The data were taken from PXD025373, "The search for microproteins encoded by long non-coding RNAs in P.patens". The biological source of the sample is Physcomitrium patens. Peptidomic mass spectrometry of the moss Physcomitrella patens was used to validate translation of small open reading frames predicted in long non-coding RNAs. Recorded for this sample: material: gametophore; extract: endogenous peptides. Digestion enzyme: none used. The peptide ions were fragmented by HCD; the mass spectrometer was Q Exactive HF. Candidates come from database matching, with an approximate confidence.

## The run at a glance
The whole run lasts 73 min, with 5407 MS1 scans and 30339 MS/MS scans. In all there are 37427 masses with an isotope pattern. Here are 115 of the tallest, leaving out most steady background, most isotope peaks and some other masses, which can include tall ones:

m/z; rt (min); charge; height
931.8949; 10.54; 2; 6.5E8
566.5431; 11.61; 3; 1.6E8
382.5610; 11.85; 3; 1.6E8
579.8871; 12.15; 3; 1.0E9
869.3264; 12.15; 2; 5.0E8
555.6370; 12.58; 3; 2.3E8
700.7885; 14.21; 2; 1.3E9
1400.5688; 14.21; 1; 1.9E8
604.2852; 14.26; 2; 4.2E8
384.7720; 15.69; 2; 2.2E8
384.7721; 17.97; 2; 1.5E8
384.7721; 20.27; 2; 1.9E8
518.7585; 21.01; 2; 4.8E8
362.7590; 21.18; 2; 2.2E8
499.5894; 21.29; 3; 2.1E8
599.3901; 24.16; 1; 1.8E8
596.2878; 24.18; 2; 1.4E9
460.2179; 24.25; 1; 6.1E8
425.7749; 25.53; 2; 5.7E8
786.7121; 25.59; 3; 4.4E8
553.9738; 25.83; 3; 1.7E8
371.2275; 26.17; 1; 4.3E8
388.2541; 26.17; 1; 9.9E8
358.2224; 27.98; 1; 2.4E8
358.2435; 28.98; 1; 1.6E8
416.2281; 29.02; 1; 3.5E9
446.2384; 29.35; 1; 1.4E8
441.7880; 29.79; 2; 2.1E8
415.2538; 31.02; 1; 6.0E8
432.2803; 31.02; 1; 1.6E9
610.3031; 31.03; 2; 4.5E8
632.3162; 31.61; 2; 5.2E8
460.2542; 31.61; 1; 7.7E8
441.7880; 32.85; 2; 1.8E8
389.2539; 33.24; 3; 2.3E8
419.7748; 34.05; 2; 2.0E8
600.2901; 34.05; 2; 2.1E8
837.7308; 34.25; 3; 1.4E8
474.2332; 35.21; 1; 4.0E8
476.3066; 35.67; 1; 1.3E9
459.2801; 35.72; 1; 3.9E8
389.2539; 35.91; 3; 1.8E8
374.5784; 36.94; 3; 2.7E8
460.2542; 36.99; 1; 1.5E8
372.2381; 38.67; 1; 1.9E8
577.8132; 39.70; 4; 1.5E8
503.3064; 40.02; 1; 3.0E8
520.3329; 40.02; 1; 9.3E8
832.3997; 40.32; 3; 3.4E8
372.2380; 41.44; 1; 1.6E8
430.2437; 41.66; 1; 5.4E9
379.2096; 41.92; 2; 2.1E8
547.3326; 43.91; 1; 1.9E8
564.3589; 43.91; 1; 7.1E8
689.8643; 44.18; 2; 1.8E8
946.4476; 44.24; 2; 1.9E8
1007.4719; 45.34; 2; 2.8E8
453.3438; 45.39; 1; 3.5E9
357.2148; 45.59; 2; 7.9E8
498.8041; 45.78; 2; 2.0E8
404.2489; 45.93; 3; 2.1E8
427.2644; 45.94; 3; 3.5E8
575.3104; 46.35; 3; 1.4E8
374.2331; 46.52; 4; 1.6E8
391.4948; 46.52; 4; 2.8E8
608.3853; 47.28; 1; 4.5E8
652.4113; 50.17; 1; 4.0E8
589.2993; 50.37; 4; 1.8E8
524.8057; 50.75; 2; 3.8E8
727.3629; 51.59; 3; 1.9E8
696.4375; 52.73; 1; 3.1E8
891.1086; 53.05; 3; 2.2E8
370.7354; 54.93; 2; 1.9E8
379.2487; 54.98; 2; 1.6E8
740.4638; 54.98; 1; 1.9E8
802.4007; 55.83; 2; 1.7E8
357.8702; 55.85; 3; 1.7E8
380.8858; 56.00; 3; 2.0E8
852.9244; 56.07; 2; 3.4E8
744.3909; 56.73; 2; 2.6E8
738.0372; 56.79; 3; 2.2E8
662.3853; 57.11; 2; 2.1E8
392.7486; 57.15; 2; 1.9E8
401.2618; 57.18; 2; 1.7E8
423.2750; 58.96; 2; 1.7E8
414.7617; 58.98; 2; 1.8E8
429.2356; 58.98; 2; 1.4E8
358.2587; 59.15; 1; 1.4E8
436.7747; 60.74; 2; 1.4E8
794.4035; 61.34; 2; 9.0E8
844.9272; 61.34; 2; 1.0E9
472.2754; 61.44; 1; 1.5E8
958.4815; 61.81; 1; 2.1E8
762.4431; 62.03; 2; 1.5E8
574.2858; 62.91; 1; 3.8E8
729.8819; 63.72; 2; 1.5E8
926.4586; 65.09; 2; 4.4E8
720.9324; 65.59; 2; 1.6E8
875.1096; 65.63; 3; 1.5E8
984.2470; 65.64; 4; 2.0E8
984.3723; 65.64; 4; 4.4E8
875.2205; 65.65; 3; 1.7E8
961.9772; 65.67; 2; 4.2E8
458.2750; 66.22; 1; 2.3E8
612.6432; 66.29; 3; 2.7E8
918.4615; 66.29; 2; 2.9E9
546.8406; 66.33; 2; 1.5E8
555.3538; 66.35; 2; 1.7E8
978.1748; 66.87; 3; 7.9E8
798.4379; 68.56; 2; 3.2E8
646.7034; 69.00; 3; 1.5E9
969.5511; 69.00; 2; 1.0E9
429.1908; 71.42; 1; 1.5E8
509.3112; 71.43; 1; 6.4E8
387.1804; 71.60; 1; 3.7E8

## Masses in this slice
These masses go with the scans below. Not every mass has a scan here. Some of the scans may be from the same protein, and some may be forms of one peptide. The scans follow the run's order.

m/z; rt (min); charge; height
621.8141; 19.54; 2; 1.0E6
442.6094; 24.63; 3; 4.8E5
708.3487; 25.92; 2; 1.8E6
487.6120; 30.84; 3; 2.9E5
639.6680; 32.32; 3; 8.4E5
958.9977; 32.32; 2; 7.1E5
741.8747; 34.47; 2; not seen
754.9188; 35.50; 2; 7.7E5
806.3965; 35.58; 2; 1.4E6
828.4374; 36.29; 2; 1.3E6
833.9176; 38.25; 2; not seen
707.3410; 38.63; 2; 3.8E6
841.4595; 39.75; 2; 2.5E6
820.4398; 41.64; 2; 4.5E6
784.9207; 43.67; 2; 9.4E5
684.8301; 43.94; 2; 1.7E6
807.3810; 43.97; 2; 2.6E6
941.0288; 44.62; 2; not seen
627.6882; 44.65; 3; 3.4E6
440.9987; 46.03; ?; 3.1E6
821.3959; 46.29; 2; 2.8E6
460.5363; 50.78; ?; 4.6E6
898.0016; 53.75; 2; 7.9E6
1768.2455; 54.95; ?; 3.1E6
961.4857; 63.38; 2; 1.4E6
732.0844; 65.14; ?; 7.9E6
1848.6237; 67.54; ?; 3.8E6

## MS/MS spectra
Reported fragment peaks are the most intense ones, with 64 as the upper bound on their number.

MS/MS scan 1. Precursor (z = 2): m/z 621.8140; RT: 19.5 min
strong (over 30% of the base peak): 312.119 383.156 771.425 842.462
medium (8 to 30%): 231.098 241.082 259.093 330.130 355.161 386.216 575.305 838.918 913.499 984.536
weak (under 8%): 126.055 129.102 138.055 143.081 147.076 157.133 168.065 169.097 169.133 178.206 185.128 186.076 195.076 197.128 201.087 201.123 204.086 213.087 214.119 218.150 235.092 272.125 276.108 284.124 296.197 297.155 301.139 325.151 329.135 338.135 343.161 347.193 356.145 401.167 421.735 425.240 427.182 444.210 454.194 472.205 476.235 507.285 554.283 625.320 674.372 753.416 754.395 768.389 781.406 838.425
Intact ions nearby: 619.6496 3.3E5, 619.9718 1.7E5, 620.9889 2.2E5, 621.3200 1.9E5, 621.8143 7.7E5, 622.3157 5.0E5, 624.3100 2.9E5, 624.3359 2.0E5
Proposed peptide: EEAAAPVVEEAK
How sure: almost certain, 99%
Alternatives: none
Fragment ions: 218.150 (y2), 347.193 (y3), 476.235 (y4), 575.305 (y5), 674.372 (y6), 771.425 (y7), 386.216 (y7^2+), 842.462 (y8), 421.735 (y8^2+), 913.499 (y9), 984.536 (y10), 259.093 (b2), 330.130 (b3), 401.167 (b4), 472.205 (b5), 129.102 (y1-H2O), 201.123 (y2-NH3), 753.416 (y7-H2O), 754.395 (y7-NH3), 241.082 (b2-H2O), 312.119 (b3-H2O), 383.156 (b4-H2O), 454.194 (b5-H2O), 231.098 (a2), 444.210 (a5), 143.081 (int AA), 169.097 (int AP), 169.133 (int PV-CO), 197.128 (int PV), 201.087 (int EA), 214.119 (int AAA), 272.125 (int EAA), 296.197 (int PVV), 343.161 (int EAAA), 425.240 (int PVVE), 554.283 (int PVVEE), 625.320 (int PVVEEA)

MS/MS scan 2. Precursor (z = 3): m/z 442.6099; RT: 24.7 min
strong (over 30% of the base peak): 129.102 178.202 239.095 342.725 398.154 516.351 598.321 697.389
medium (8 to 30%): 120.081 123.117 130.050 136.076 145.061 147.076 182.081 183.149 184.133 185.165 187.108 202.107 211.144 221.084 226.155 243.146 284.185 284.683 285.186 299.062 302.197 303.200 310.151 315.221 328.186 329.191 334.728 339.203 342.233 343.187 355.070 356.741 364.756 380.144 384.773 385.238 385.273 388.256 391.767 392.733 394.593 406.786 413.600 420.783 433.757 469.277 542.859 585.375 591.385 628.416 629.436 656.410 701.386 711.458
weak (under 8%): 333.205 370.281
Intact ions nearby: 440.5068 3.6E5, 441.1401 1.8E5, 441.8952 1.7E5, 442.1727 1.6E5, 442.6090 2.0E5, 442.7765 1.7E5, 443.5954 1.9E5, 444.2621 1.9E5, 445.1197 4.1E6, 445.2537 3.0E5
Proposed peptide: SGPKVEVLKKLQ
How sure: almost certain, 99%
Alternatives: none
Fragment ions: 147.076 (y1), 388.256 (y3), 516.351 (y4), 629.436 (y5), 315.221 (y5^2+), 364.756 (y6^2+), 542.859 (y9^2+), 591.385 (y10^2+), 394.593 (y10^3+), 413.600 (y11^3+), 145.061 (b2), 469.277 (b5), 598.321 (b6), 697.389 (b7), 130.050 (y1-NH3)

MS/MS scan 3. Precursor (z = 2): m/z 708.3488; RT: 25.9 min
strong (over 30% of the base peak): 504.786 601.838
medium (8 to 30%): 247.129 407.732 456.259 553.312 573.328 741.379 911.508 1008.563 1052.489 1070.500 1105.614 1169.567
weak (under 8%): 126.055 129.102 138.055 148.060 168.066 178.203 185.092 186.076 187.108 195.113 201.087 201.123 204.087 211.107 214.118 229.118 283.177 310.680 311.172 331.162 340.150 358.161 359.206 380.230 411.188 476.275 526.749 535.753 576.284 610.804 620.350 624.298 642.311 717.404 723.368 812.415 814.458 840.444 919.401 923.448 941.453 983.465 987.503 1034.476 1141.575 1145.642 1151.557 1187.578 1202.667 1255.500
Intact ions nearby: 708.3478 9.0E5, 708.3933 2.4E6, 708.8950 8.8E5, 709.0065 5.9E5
Proposed peptide: EVESPKAEEAVVE
How sure: highly likely, 95%
Alternatives: none
Fragment ions: 148.060 (y1), 247.129 (y2), 1187.578 (y11), 229.118 (b2), 358.161 (b3), 741.379 (b7), 1070.500 (b10), 535.753 (b10^2+), 1169.567 (b11), 211.107 (b2-H2O), 340.150 (b3-H2O), 723.368 (b7-H2O), 1052.489 (b10-H2O), 526.749 (b10-H2O^2+), 1151.557 (b11-H2O), 576.284 (b11-H2O^2+), 201.123 (a2), 1141.575 (a11)

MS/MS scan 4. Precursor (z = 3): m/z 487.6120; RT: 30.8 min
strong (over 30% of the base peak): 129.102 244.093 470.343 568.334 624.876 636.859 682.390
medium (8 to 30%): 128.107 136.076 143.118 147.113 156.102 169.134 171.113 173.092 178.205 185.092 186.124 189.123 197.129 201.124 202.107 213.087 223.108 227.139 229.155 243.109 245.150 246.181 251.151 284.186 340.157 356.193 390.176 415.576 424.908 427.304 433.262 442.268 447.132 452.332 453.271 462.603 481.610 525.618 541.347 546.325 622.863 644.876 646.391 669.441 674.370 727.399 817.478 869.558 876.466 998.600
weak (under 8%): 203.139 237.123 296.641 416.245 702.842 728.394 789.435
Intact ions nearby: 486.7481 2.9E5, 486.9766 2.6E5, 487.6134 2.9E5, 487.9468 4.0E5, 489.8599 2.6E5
Proposed peptide: PDLHESLKRPVLG
How sure: almost certain, 99%
Alternatives: none
Fragment ions: 189.123 (y2), 541.347 (y5), 669.441 (y6), 869.558 (y8), 998.600 (y9), 568.334 (y10^2+), 624.876 (y11^2+), 682.390 (y12^2+), 213.087 (b2), 296.641 (b5^2+), 340.157 (b6^2+), 636.859 (b11^2+), 171.113 (y2-H2O), 185.092 (a2), 481.610 (prec-H2O^3+)

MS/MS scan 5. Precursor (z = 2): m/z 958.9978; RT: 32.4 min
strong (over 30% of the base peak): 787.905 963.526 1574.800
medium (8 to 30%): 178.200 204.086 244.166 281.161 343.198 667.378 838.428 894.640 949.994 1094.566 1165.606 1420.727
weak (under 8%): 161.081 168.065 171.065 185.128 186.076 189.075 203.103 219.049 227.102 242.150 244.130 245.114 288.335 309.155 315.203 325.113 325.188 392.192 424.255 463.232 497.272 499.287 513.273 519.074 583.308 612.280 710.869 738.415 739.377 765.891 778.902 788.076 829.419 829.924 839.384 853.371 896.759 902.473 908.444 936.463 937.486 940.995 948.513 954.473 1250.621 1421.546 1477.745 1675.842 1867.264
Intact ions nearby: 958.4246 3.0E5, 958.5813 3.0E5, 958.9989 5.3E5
Proposed peptide: [Acetyl]-AKTPGPGTAMPQAPAGPTPK
How sure: almost certain, 98%
Alternatives: none
Fragment ions: 244.166 (y2), 499.287 (y5), 667.378 (y7), 738.415 (y8), 963.526 (y10), 1094.566 (y11), 1165.606 (y12), 583.308 (y12^2+), 1420.727 (y15), 710.869 (y15^2+), 1477.745 (y16), 739.377 (y16^2+), 1574.800 (y17), 787.905 (y17^2+), 1675.842 (y18), 838.428 (y18^2+), 902.473 (y19^2+), 242.150 (b2), 343.198 (b3), 497.272 (b5), 954.473 (b10), 1250.621 (b13), 424.255 (y4-H2O), 778.902 (y17-H2O^2+), 829.419 (y18-H2O^2+), 325.188 (b3-H2O), 936.463 (b10-H2O), 315.203 (a3), 949.994 (prec-H2O^2+), 309.155 (int PGPG), 829.924 (y18-H2O^2+ iso1)

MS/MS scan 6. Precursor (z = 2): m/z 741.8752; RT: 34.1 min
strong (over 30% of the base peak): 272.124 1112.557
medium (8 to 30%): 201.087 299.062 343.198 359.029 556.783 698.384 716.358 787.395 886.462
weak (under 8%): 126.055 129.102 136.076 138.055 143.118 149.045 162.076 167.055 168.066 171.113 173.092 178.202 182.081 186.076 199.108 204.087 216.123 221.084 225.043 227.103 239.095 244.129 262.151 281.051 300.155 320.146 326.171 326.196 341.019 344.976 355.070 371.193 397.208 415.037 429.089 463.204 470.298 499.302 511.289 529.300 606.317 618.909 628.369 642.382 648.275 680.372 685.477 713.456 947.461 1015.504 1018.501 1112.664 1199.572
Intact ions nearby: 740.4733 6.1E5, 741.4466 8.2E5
Proposed peptide: AEAVPEVAPEVESR
How sure: almost certain, 99%
Alternatives: none
Fragment ions: 262.151 (y2), 716.358 (y6), 787.395 (y7), 886.462 (y8), 1015.504 (y9), 1112.557 (y10), 556.783 (y10^2+), 606.317 (y11^2+), 201.087 (b2), 272.124 (b3), 371.193 (b4), 173.092 (a2), 244.129 (a3), 343.198 (a4), 143.118 (int AV-CO), 171.113 (int AV), 199.108 (int PE-CO), 227.103 (int PE), 300.155 (int EAV), 326.171 (int VPE), 397.208 (int EAVP)

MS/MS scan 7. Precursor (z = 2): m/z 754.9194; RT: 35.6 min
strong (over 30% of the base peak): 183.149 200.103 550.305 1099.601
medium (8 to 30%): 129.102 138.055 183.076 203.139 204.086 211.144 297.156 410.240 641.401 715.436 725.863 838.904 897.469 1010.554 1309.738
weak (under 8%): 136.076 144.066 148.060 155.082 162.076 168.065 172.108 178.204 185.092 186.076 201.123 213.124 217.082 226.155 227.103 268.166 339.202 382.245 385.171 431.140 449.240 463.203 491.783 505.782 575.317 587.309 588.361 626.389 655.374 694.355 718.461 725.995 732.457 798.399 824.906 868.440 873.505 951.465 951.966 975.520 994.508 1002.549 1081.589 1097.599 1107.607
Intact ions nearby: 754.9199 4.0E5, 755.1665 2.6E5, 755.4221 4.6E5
Proposed peptide: AQPIPEGTPKSTVLA
How sure: almost certain, 99%
Alternatives: none
Fragment ions: 203.139 (y2), 715.436 (y7), 873.505 (y9), 1002.549 (y10), 1099.601 (y11), 550.305 (y11^2+), 1309.738 (y13), 655.374 (y13^2+), 200.103 (b2), 297.156 (b3), 410.240 (b4), 1081.589 (y11-H2O), 183.076 (b2-NH3), 172.108 (a2), 382.245 (a4), 183.149 (int PI-CO), 201.123 (int TV), 211.144 (int PI), 226.155 (int PK), 227.103 (int PE), 339.202 (int QPI), 385.171 (int PEGT), 626.389 (int PKSTVL)

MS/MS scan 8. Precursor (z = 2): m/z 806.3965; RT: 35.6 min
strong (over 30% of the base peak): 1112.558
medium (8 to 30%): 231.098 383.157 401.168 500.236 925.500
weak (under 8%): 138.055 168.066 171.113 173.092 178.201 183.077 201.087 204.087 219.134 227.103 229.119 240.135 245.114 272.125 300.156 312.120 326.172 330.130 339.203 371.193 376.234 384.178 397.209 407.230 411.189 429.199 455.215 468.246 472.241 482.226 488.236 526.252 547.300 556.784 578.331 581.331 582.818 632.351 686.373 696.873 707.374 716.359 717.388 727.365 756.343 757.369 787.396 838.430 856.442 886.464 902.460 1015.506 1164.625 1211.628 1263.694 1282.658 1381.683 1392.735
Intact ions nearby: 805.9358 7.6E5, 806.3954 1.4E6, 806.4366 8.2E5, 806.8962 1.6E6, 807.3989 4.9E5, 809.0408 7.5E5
Against scan 6, this peptide measures about 129.04 Da heavier. The peaks in common include that scan's y6, y7, y8, y9, y10 and y10^2+. Moved by the same mass: that scan's b2 to 330.130 (b3 here), b3 to 401.168 (b4 here), b4 to 500.236 (b5 here).
Proposed peptide: EAEAVPEVAPEVESR
How sure: almost certain, 99%
Alternatives: none
Fragment ions: 716.359 (y6), 787.396 (y7), 886.464 (y8), 1015.506 (y9), 1112.558 (y10), 556.784 (y10^2+), 1211.628 (y11), 1282.658 (y12), 201.087 (b2), 330.130 (b3), 401.168 (b4), 500.236 (b5), 183.077 (b2-H2O), 312.120 (b3-H2O), 383.157 (b4-H2O), 482.226 (b5-H2O), 173.092 (a2), 472.241 (a5), 171.113 (int AV), 227.103 (int PE), 229.119 (int EV), 272.125 (int AEA), 300.156 (int EAV), 326.172 (int VPE), 371.193 (int AEAV), 397.209 (int EAVP), 455.215 (int PEVE)
Probably mixed in: VVKTEEPAAPAAVEIS [z=2] - 219.134 (y2), 686.373 (b6), 925.500 (b9), 1164.625 (b12), 1263.694 (b13), 1392.735 (b14)

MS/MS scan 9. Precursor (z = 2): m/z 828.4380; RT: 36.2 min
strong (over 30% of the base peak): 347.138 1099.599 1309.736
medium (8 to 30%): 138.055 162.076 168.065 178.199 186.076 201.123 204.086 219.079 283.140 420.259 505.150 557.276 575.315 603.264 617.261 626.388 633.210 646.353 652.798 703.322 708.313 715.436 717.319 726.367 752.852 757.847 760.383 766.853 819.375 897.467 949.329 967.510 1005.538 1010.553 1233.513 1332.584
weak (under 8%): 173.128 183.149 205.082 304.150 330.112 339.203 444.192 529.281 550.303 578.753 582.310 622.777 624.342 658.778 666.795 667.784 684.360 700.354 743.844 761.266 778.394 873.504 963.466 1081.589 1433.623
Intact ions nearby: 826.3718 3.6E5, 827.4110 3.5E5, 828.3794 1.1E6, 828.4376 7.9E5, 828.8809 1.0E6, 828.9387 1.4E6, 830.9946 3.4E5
Against scan 7, the neutral mass is about 147.04 Da heavier. Shared peaks include scan 7's y7, y9, y11, y11^2+ and y13. Moved by the same mass: that scan's b2 to 347.138 (b3 here), b3 to 444.192 (b4 here), b4 to 557.276 (b5 here).
Proposed peptide: M[Oxidation]AQPIPEGTPKSTVLA
How sure: highly likely, 90%
Alternatives: none
Fragment ions: 715.436 (y7), 873.504 (y9), 1099.599 (y11), 550.303 (y11^2+), 1309.736 (y13), 219.079 (b2), 347.138 (b3), 444.192 (b4), 557.276 (b5), 1081.589 (y11-H2O), 283.140 (b3-CH4SO), 330.112 (b3-NH3), 529.281 (a5), 339.203 (int QPI), 626.388 (int PKSTVL)

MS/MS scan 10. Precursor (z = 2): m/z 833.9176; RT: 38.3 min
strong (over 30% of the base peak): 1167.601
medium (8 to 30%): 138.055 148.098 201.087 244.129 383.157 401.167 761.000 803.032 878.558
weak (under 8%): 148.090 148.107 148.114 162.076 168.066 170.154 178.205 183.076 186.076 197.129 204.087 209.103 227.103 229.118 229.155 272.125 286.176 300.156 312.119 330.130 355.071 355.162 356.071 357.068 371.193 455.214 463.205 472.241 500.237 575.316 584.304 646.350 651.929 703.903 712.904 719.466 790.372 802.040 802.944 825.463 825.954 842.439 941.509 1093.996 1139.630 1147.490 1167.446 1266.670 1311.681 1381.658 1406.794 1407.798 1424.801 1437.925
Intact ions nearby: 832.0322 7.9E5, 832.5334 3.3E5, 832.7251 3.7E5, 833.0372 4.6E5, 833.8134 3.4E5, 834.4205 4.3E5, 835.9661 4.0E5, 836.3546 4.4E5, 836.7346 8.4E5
Proposed peptide: EAEAVPEVAEREAPVA
How sure: highly likely, 90%
Alternatives: none
Fragment ions: 286.176 (y3), 842.439 (y8), 941.509 (y9), 1167.601 (y11), 584.304 (y11^2+), 1266.670 (y12), 201.087 (b2), 330.130 (b3), 401.167 (b4), 500.237 (b5), 1381.658 (b13), 183.076 (b2-H2O), 312.119 (b3-H2O), 383.157 (b4-H2O), 472.241 (a5), 197.129 (int VP), 227.103 (int PE), 229.118 (int EV), 272.125 (int AEA), 300.156 (int EAV), 371.193 (int AEAV)

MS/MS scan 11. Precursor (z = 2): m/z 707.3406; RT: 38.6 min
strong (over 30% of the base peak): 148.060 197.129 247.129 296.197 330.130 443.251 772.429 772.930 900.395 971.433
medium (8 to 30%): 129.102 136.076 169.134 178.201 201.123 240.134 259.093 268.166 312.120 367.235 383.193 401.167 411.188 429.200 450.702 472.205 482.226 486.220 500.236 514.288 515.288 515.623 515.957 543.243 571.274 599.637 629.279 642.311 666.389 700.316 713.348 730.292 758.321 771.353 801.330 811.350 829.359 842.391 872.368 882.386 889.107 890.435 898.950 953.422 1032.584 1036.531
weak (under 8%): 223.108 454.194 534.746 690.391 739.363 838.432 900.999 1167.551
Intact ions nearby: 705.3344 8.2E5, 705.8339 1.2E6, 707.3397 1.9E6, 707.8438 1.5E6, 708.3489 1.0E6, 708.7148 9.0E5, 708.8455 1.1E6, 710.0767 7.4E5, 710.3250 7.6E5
Proposed peptide: EEAVAEEAAAPVVE
How sure: almost certain, 99%
Alternatives: none
Fragment ions: 148.060 (y1), 247.129 (y2), 443.251 (y4), 514.288 (y5), 259.093 (b2), 330.130 (b3), 429.200 (b4), 500.236 (b5), 629.279 (b6), 758.321 (b7), 829.359 (b8), 900.395 (b9), 971.433 (b10), 1167.551 (b12), 312.120 (b3-H2O), 411.188 (b4-H2O), 482.226 (b5-H2O), 811.350 (b8-H2O), 882.386 (b9-H2O), 953.422 (b10-H2O), 169.134 (int PV-CO), 197.129 (int PV), 240.134 (int AAP), 268.166 (int APV), 296.197 (int PVV), 367.235 (int APVV), 401.167 (int AEEA)

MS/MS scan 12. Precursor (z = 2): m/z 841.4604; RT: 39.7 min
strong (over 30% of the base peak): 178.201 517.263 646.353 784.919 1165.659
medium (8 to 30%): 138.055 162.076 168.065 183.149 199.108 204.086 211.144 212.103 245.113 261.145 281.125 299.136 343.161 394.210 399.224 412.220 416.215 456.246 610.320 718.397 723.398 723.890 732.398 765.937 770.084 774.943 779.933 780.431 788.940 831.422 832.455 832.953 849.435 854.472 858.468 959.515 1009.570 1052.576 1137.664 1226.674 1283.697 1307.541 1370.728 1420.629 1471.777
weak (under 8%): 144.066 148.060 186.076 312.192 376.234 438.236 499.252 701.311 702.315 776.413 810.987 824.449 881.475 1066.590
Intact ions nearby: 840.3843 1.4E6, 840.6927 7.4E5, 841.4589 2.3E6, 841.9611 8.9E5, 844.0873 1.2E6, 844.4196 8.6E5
Proposed peptide: IPTSGPGLTGKGVPNSIS
How sure: almost certain, 99%
Alternatives: none
Fragment ions: 517.263 (y5), 858.468 (y9), 959.515 (y10), 1226.674 (y13), 1283.697 (y14), 1370.728 (y15), 1471.777 (y16), 784.919 (y17^2+), 211.144 (b2), 312.192 (b3), 399.224 (b4), 456.246 (b5), 610.320 (b7), 723.398 (b8), 824.449 (b9), 881.475 (b10), 1009.570 (b11), 1066.590 (b12), 1165.659 (b13), 732.398 (b16^2+), 788.940 (b17^2+), 499.252 (y5-H2O), 438.236 (b5-H2O), 723.890 (b16-NH3^2+), 779.933 (b17-H2O^2+), 780.431 (b17-NH3^2+), 183.149 (a2), 1137.664 (a13), 832.455 (prec-H2O^2+), 832.953 (prec-NH3^2+), 199.108 (int PT), 212.103 (int PN), 281.125 (int PNS-H2O), 299.136 (int PNS), 343.161 (int PTSG), 412.220 (int PNSI)

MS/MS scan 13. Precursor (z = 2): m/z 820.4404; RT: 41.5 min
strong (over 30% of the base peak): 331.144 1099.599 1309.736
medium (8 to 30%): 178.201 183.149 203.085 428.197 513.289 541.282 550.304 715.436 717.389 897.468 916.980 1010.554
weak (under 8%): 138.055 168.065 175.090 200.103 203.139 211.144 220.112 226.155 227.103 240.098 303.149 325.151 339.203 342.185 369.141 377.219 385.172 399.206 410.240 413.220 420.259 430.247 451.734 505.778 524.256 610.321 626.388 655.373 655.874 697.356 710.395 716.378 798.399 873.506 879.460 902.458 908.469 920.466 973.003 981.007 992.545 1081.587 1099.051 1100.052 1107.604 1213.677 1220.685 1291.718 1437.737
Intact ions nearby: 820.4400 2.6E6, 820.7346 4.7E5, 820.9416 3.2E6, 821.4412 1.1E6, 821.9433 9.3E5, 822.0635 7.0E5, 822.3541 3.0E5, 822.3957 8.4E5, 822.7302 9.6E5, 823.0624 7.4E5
Compared with scan 9, this peptide measures about 16.00 Da lighter. The peaks in common include that scan's y7, y9, y11, y11^2+ and y13. Shifted by that mass: scan 9's b2 to 203.085, b3 to 331.144, b4 to 428.197, b5 to 541.282.
Proposed peptide: MAQPIPEGTPKSTVLA
How sure: highly likely, 90%
Alternatives: none
Fragment ions: 203.139 (y2), 715.436 (y7), 873.506 (y9), 1099.599 (y11), 550.304 (y11^2+), 1309.736 (y13), 655.373 (y13^2+), 203.085 (b2), 331.144 (b3), 428.197 (b4), 541.282 (b5), 1437.737 (b14), 1081.587 (y11-H2O), 1291.718 (y13-H2O), 710.395 (y14-H2O^2+), 524.256 (b5-NH3), 175.090 (a2), 303.149 (a3), 513.289 (a5), 183.149 (int PI-CO), 200.103 (int AQ), 211.144 (int PI), 226.155 (int PK), 227.103 (int PE), 339.203 (int QPI), 385.172 (int PEGT), 410.240 (int AQPI), 610.321 (int PEGTPK), 626.388 (int PKSTVL), 655.874 (y13^2+ iso1)

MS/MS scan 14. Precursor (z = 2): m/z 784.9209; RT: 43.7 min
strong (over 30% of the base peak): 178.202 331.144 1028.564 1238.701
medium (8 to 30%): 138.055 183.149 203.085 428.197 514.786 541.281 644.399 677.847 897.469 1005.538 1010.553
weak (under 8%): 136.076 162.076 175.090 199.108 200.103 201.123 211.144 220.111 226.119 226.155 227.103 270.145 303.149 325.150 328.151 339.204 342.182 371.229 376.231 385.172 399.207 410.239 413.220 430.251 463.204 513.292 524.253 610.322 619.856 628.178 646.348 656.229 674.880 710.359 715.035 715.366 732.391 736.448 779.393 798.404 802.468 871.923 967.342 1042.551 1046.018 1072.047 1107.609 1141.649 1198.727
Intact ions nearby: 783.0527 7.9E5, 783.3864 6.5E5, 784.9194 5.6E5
Relative to scan 13, this peptide measures about 71.04 Da lighter. The peaks in common include that scan's b2, b3, b4 and b5. Shifted by that mass, divided by the ion's charge: that scan's y7 to 644.399 (y6 here), y9 to 802.468 (y8 here), y11 to 1028.564 (y10 here), y11^2+ to 514.786 (y10^2+ here), y13 to 1238.701 (y12 here).
Proposed peptide: MAQPIPEGTPKSTVL
How sure: highly likely, 90%
Alternatives: none
Fragment ions: 644.399 (y6), 802.468 (y8), 1028.564 (y10), 514.786 (y10^2+), 1141.649 (y11), 1238.701 (y12), 619.856 (y12^2+), 203.085 (b2), 331.144 (b3), 428.197 (b4), 541.281 (b5), 1010.553 (y10-H2O), 674.880 (y13-H2O^2+), 524.253 (b5-NH3), 175.090 (a2), 303.149 (a3), 183.149 (int PI-CO), 199.108 (int TP), 200.103 (int AQ), 201.123 (int TV), 211.144 (int PI), 226.119 (int QP), 226.155 (int PK), 227.103 (int PE), 339.204 (int QPI), 385.172 (int PEGT), 410.239 (int AQPI), 610.322 (int PEGTPK)

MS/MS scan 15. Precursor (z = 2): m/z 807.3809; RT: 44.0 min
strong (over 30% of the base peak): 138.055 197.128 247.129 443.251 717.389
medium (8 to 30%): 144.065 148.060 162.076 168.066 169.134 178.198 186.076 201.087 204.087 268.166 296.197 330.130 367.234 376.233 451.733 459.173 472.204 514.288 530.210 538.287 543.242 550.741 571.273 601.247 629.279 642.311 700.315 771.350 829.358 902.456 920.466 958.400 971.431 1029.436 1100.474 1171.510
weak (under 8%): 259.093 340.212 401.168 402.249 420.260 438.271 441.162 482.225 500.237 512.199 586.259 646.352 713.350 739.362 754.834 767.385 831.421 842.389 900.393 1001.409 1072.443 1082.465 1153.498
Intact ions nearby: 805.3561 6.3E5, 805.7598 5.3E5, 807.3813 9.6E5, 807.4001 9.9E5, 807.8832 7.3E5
Relative to scan 11, this peptide measures about 200.08 Da heavier. Recurring here: scan 11's y1, y2, y4 and y5. Shifted by that mass: scan 11's b2 to 459.173 (b4 here), b3 to 530.210 (b5 here), b4 to 629.279 (b6 here), b5 to 700.315 (b7 here), b6 to 829.358 (b8 here).
Proposed peptide: AEEEAVAEEAAAPVVE
How sure: almost certain, 99%
Alternatives: none
Fragment ions: 148.060 (y1), 247.129 (y2), 443.251 (y4), 514.288 (y5), 201.087 (b2), 330.130 (b3), 459.173 (b4), 530.210 (b5), 629.279 (b6), 700.315 (b7), 829.358 (b8), 958.400 (b9), 1029.436 (b10), 1100.474 (b11), 1171.510 (b12), 441.162 (b4-H2O), 512.199 (b5-H2O), 1082.465 (b11-H2O), 1153.498 (b12-H2O), 169.134 (int PV-CO), 197.128 (int PV), 259.093 (int EE), 268.166 (int APV), 296.197 (int PVV), 367.234 (int APVV), 401.168 (int AEEA)

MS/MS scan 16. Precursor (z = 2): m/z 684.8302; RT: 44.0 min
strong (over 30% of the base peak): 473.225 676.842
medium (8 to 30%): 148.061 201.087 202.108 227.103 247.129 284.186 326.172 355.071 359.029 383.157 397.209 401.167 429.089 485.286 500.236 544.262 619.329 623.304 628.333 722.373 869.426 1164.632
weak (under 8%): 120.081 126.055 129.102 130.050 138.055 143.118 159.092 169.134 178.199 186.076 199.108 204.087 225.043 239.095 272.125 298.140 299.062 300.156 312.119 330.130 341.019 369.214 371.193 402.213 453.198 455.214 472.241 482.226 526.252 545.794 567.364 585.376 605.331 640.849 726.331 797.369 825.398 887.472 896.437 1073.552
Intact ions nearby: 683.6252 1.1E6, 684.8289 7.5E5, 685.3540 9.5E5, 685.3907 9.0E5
Against scan 8, this peptide measures about 243.13 Da lighter. The peaks in common include that scan's b2, b3, b4 and b5. Moved by the same mass: that scan's y6 to 473.225 (y4 here), y7 to 544.262 (y5 here), y10 to 869.426 (y8 here).
Proposed peptide: EAEAVPEVAPEVE
How sure: almost certain, 99%
Alternatives: none
Fragment ions: 148.061 (y1), 247.129 (y2), 473.225 (y4), 544.262 (y5), 869.426 (y8), 201.087 (b2), 330.130 (b3), 401.167 (b4), 500.236 (b5), 726.331 (b7), 825.398 (b8), 896.437 (b9), 130.050 (y1-H2O), 455.214 (y4-H2O), 526.252 (y5-H2O), 312.119 (b3-H2O), 383.157 (b4-H2O), 482.226 (b5-H2O), 472.241 (a5), 272.125 (int AEA), 298.140 (int APE), 300.156 (int EAV), 326.172 (int VPE), 371.193 (int AEAV), 397.209 (int EAVP), 623.304 (int PEVAPE)

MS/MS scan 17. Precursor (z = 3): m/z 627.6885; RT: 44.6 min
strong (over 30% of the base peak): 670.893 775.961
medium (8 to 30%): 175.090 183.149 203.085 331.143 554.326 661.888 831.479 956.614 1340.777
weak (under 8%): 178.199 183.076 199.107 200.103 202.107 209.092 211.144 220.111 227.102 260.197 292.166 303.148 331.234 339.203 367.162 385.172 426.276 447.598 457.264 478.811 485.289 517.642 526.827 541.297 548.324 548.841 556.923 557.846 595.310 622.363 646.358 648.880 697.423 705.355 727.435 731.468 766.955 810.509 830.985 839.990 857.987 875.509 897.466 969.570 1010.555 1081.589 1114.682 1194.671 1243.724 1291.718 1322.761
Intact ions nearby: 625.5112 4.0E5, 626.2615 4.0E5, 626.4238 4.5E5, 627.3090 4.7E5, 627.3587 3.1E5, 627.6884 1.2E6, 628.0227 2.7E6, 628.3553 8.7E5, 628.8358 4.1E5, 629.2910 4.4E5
Relative to scan 13, this peptide measures about 241.18 Da heavier. Shared peaks include that scan's b2 and b3. Moved by the same mass, divided by the ion's charge: scan 13's y7 to 956.614 (y9 here), y9 to 1114.682 (y11 here), y11 to 1340.777 (y13 here), y11^2+ to 670.893 (y13^2+ here), y13^2+ to 775.961 (y15^2+ here).
Proposed peptide: MAQPIPEGTPKSTVLALK
How sure: almost certain, 99%
Alternatives: none
Fragment ions: 260.197 (y2), 331.234 (y3), 731.468 (y7), 956.614 (y9), 478.811 (y9^2+), 1114.682 (y11), 557.846 (y11^2+), 1243.724 (y12), 622.363 (y12^2+), 1340.777 (y13), 670.893 (y13^2+), 727.435 (y14^2+), 775.961 (y15^2+), 517.642 (y15^3+), 839.990 (y16^2+), 875.509 (y17^2+), 203.085 (b2), 331.143 (b3), 548.841 (y11-H2O^2+), 1322.761 (y13-H2O), 661.888 (y13-H2O^2+), 766.955 (y15-H2O^2+), 830.985 (y16-H2O^2+), 831.479 (y16-NH3^2+), 175.090 (a2), 303.148 (a3), 183.149 (int PI-CO), 199.107 (int TP), 200.103 (int AQ), 209.092 (int PE-H2O), 211.144 (int PI), 227.102 (int PE), 339.203 (int QPI), 385.172 (int PEGT), 595.310 (int PIPEGT)

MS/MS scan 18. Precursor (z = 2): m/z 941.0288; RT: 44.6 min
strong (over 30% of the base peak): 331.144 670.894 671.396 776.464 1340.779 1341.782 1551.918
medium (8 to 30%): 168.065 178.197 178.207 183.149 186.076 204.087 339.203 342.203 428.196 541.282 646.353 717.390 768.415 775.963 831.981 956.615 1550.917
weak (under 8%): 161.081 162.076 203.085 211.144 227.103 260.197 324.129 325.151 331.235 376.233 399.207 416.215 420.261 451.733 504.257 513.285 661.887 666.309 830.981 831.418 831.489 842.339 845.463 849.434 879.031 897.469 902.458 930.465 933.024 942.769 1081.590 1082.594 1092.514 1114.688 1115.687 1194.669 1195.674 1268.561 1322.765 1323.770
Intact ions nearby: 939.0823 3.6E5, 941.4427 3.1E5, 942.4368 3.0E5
The same neutral mass as scan 17, in a different charge state and at about the same time. Recurring here: that scan's b3, y2, y3, y9, y11, y13, y13^2+ and y15^2+.
Proposed peptide: MAQPIPEGTPKSTVLALK
How sure: highly likely, 90%
Alternatives: none
Fragment ions: 260.197 (y2), 331.235 (y3), 956.615 (y9), 1114.688 (y11), 1340.779 (y13), 670.894 (y13^2+), 1550.917 (y15), 775.963 (y15^2+), 203.085 (b2), 331.144 (b3), 428.196 (b4), 541.282 (b5), 1322.765 (y13-H2O), 661.887 (y13-H2O^2+), 830.981 (y16-H2O^2+), 513.285 (a5), 339.203 (int QPI), 671.396 (y13^2+ iso1), 831.489 (y16-H2O^2+ iso1), 1115.687 (y11 iso1), 1323.770 (y13-H2O iso1), 1341.782 (y13 iso1)

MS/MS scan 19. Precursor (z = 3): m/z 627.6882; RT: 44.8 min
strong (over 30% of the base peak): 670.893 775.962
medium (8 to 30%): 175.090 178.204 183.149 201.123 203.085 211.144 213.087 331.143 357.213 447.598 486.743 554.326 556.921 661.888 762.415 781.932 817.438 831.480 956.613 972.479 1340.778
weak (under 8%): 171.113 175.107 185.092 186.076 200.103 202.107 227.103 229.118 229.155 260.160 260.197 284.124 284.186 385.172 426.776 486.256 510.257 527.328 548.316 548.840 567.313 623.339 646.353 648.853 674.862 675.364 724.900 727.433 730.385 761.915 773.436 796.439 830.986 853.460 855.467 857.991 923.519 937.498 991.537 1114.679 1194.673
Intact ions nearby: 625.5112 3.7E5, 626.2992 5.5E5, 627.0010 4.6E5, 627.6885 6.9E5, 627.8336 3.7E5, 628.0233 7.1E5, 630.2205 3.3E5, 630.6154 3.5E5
The same neutral mass as scan 18, in a different charge state and at about the same time. Recurring here: that scan's b2, b3, y2, y9, y11, y13, y13^2+ and y15^2+.
Proposed peptide: MAQPIPEGTPKSTVLALK
How sure: highly likely, 90%
Alternatives: none
Fragment ions: 260.197 (y2), 956.613 (y9), 1114.679 (y11), 1340.778 (y13), 670.893 (y13^2+), 727.433 (y14^2+), 775.962 (y15^2+), 203.085 (b2), 331.143 (b3), 548.840 (y11-H2O^2+), 661.888 (y13-H2O^2+), 830.986 (y16-H2O^2+), 831.480 (y16-NH3^2+), 175.090 (a2), 183.149 (int PI-CO), 200.103 (int AQ), 201.123 (int TV), 211.144 (int PI), 227.103 (int PE), 284.124 (int PEG), 385.172 (int PEGT)

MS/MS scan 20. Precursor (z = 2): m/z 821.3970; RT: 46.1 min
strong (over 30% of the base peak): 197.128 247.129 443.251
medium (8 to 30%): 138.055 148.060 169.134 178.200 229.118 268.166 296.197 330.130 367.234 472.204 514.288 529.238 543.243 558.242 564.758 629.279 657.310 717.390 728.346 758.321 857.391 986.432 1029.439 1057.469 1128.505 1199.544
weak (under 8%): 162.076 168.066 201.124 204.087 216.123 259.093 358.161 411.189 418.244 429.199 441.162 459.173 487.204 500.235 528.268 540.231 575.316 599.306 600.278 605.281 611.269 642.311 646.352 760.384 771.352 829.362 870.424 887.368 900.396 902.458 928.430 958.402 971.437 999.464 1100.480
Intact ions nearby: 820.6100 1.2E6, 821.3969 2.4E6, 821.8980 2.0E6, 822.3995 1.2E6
Against scan 11, the neutral mass is about 228.11 Da heavier. Recurring here: that scan's y1, y2, y4 and y5. Moved by the same mass: scan 11's b2 to 487.204 (b4 here), b3 to 558.242 (b5 here), b4 to 657.310 (b6 here), b5 to 728.346 (b7 here), b6 to 857.391 (b8 here).
Proposed peptide: VEEEAVAEEAAAPVVE
How sure: almost certain, 99%
Alternatives: none
Fragment ions: 148.060 (y1), 247.129 (y2), 443.251 (y4), 514.288 (y5), 229.118 (b2), 358.161 (b3), 487.204 (b4), 558.242 (b5), 657.310 (b6), 728.346 (b7), 857.391 (b8), 986.432 (b9), 1057.469 (b10), 1128.505 (b11), 1199.544 (b12), 540.231 (b5-H2O), 201.124 (a2), 169.134 (int PV-CO), 197.128 (int PV), 259.093 (int EE), 268.166 (int APV), 296.197 (int PVV), 330.130 (int EEA), 367.234 (int APVV), 429.199 (int EEAV), 459.173 (int EEEA)

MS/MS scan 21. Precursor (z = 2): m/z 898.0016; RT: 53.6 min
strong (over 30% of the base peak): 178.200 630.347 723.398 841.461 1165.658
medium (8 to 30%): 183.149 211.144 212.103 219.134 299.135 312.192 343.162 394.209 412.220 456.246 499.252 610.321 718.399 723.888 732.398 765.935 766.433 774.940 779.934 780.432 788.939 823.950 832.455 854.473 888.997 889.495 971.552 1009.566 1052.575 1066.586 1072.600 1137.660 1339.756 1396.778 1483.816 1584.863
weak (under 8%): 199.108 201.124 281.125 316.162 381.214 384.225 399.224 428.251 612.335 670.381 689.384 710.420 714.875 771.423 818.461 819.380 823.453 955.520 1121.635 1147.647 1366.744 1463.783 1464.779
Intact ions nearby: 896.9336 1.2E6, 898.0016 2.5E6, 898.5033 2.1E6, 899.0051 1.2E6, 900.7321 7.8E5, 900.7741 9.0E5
Compared with scan 12, the neutral mass is about 113.08 Da heavier. Shared peaks include scan 12's b5, b7, b8, b11, b12, b13, b16^2+ and b17^2+. Shifted by that mass: scan 12's y5 to 630.347 (y6 here), y9 to 971.552 (y10 here), y10 to 1072.600 (y11 here), y13 to 1339.756 (y14 here), y14 to 1396.778 (y15 here).
Proposed peptide: IPTSGPGLTGKGVPNSISI
How sure: almost certain, 99%
Alternatives: none
Fragment ions: 219.134 (y2), 630.347 (y6), 971.552 (y10), 1072.600 (y11), 1339.756 (y14), 670.381 (y14^2+), 1396.778 (y15), 1483.816 (y16), 1584.863 (y17), 841.461 (y18^2+), 211.144 (b2), 312.192 (b3), 399.224 (b4), 456.246 (b5), 610.321 (b7), 723.398 (b8), 1009.566 (b11), 1066.586 (b12), 1165.658 (b13), 1463.783 (b16), 732.398 (b16^2+), 788.939 (b17^2+), 832.455 (b18^2+), 201.124 (y2-H2O), 612.335 (y6-H2O), 381.214 (b4-H2O), 1147.647 (b13-H2O), 723.888 (b16-NH3^2+), 779.934 (b17-H2O^2+), 780.432 (b17-NH3^2+), 823.453 (b18-H2O^2+), 183.149 (a2), 428.251 (a5), 1137.660 (a13), 888.997 (prec-H2O^2+), 889.495 (prec-NH3^2+), 199.108 (int PT), 212.103 (int PN), 281.125 (int PNS-H2O), 299.135 (int PNS), 343.162 (int PTSG), 412.220 (int PNSI), 499.252 (int PNSIS), 1464.779 (b16 iso1)

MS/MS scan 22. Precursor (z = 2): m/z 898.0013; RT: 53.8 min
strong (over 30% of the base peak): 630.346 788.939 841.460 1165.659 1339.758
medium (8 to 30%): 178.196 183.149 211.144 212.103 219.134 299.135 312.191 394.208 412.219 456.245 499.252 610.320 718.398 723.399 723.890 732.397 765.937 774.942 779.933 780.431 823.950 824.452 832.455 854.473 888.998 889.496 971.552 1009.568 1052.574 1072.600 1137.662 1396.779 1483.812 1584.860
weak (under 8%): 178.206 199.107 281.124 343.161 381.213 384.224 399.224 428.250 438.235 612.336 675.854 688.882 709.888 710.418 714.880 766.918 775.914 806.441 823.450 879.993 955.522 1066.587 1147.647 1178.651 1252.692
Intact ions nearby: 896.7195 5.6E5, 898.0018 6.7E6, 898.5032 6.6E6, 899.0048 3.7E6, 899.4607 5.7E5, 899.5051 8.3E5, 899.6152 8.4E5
Same precursor as scan 21 and at about the same time. Recurring here: that scan's y6, y10, y11, y14, y15, y16, y17 and y18^2+.
Proposed peptide: IPTSGPGLTGKGVPNSISI
How sure: almost certain, 99%
Alternatives: none
Fragment ions: 219.134 (y2), 630.346 (y6), 971.552 (y10), 1072.600 (y11), 1339.758 (y14), 1396.779 (y15), 1483.812 (y16), 1584.860 (y17), 841.460 (y18^2+), 211.144 (b2), 312.191 (b3), 399.224 (b4), 456.245 (b5), 610.320 (b7), 723.399 (b8), 824.452 (b9), 1009.568 (b11), 1066.587 (b12), 1165.659 (b13), 688.882 (b15^2+), 732.397 (b16^2+), 788.939 (b17^2+), 832.455 (b18^2+), 612.336 (y6-H2O), 381.213 (b4-H2O), 438.235 (b5-H2O), 806.441 (b9-H2O), 1147.647 (b13-H2O), 723.890 (b16-NH3^2+), 779.933 (b17-H2O^2+), 780.431 (b17-NH3^2+), 823.450 (b18-H2O^2+), 183.149 (a2), 428.250 (a5), 1137.662 (a13), 888.998 (prec-H2O^2+), 889.496 (prec-NH3^2+), 199.107 (int PT), 212.103 (int PN), 281.124 (int PNS-H2O), 299.135 (int PNS), 343.161 (int PTSG), 412.219 (int PNSI), 499.252 (int PNSIS), 823.950 (b18-H2O^2+ iso1)

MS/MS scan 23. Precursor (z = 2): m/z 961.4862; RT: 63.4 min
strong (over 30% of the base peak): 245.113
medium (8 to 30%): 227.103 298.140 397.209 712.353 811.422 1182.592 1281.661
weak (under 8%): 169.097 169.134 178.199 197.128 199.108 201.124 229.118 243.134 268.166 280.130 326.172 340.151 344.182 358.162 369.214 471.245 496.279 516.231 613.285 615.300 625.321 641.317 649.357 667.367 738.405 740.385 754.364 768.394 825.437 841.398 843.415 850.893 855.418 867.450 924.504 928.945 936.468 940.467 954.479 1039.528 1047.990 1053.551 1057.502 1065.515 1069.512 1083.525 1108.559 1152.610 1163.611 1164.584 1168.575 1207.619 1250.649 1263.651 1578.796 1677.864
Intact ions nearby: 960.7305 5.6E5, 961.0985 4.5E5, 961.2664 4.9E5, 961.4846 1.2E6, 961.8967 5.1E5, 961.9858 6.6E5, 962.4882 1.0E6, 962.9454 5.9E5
Proposed peptide: EVELPVASEEVVPEAVPE
How sure: almost certain, 99%
Alternatives: none
Fragment ions: 245.113 (y2), 344.182 (y3), 641.317 (y6), 740.385 (y7), 229.118 (b2), 358.162 (b3), 471.245 (b4), 667.367 (b6), 738.405 (b7), 825.437 (b8), 954.479 (b9), 1083.525 (b10), 1182.592 (b11), 1281.661 (b12), 1578.796 (b15), 1677.864 (b16), 227.103 (y2-H2O), 326.172 (y3-H2O), 397.209 (y4-H2O), 340.151 (b3-H2O), 649.357 (b6-H2O), 936.468 (b9-H2O), 1065.515 (b10-H2O), 1164.584 (b11-H2O), 1263.651 (b12-H2O), 201.124 (a2), 169.134 (int PV-CO), 197.128 (int PV), 243.134 (int EL), 268.166 (int PVA), 280.130 (int PEA-H2O), 298.140 (int PEA), 613.285 (int PVASEE)

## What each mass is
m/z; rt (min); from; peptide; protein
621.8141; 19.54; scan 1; EEAAAPVVEEAK; Uncharacterized protein (A0A2K1IQN4)
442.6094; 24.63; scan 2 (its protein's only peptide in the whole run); SGPKVEVLKKLQ; Uncharacterized protein (A9S0G7) (rests on one peptide)
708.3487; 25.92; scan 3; EVESPKAEEAVVE; Uncharacterized protein (A0A2K1IQN4)
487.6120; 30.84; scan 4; PDLHESLKRPVLG; Lipoxygenase-6 (A4ZFZ1)
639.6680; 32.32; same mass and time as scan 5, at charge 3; [Acetyl]-AKTPGPGTAMPQAPAGPTPK; Lipoxygenase-6 (A4ZFZ1)
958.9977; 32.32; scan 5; [Acetyl]-AKTPGPGTAMPQAPAGPTPK; Lipoxygenase-6 (A4ZFZ1)
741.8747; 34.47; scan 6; AEAVPEVAPEVESR; Uncharacterized protein (A0A2K1IQN4)
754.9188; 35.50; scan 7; AQPIPEGTPKSTVLA; Lipoxygenase-6 (A4ZFZ1)
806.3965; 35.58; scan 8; EAEAVPEVAPEVESR; Uncharacterized protein (A0A2K1IQN4)
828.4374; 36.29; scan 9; M[Oxidation]AQPIPEGTPKSTVLA; Lipoxygenase-6 (A4ZFZ1)
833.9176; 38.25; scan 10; EAEAVPEVAEREAPVA; Uncharacterized protein (A0A2K1IQN4)
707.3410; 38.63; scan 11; EEAVAEEAAAPVVE; Uncharacterized protein (A0A2K1IQN4)
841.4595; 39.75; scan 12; IPTSGPGLTGKGVPNSIS; Lipoxygenase-6 (A4ZFZ1)
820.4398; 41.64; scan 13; MAQPIPEGTPKSTVLA; Lipoxygenase-6 (A4ZFZ1)
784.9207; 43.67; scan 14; MAQPIPEGTPKSTVL; Lipoxygenase-6 (A4ZFZ1)
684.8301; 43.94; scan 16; EAEAVPEVAPEVE; Uncharacterized protein (A0A2K1IQN4)
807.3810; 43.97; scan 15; AEEEAVAEEAAAPVVE; Uncharacterized protein (A0A2K1IQN4)
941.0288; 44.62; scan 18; MAQPIPEGTPKSTVLALK; Lipoxygenase-6 (A4ZFZ1)
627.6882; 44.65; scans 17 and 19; MAQPIPEGTPKSTVLALK; Lipoxygenase-6 (A4ZFZ1)
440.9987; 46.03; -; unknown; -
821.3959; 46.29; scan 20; VEEEAVAEEAAAPVVE; Uncharacterized protein (A0A2K1IQN4)
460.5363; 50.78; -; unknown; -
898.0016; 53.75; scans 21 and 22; IPTSGPGLTGKGVPNSISI; Lipoxygenase-6 (A4ZFZ1)
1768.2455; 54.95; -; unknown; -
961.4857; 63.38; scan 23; EVELPVASEEVVPEAVPE; Uncharacterized protein (A0A2K1IQN4)
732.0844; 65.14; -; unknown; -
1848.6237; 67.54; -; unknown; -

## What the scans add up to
- Scans 1, 3, 6, 8, 10, 11, 15, 16, 20 and 23: 10 peptides of Uncharacterized protein (PHYPA_025712, A0A2K1IQN4). These scans cover residues 1018-1050, 1737-1749, 1882-1898, 2742-2757, 2791-2806 and 3278-3293 of its 3556 residues.
- Scans 4, 5, 7, 9, 12, 13, 14, 17, 18, 19, 21 and 22: 8 peptides of Lipoxygenase-6 (A4ZFZ1). These scans cover residues 2-21, 50-67, 293-305 and 938-956 of its 956 residues.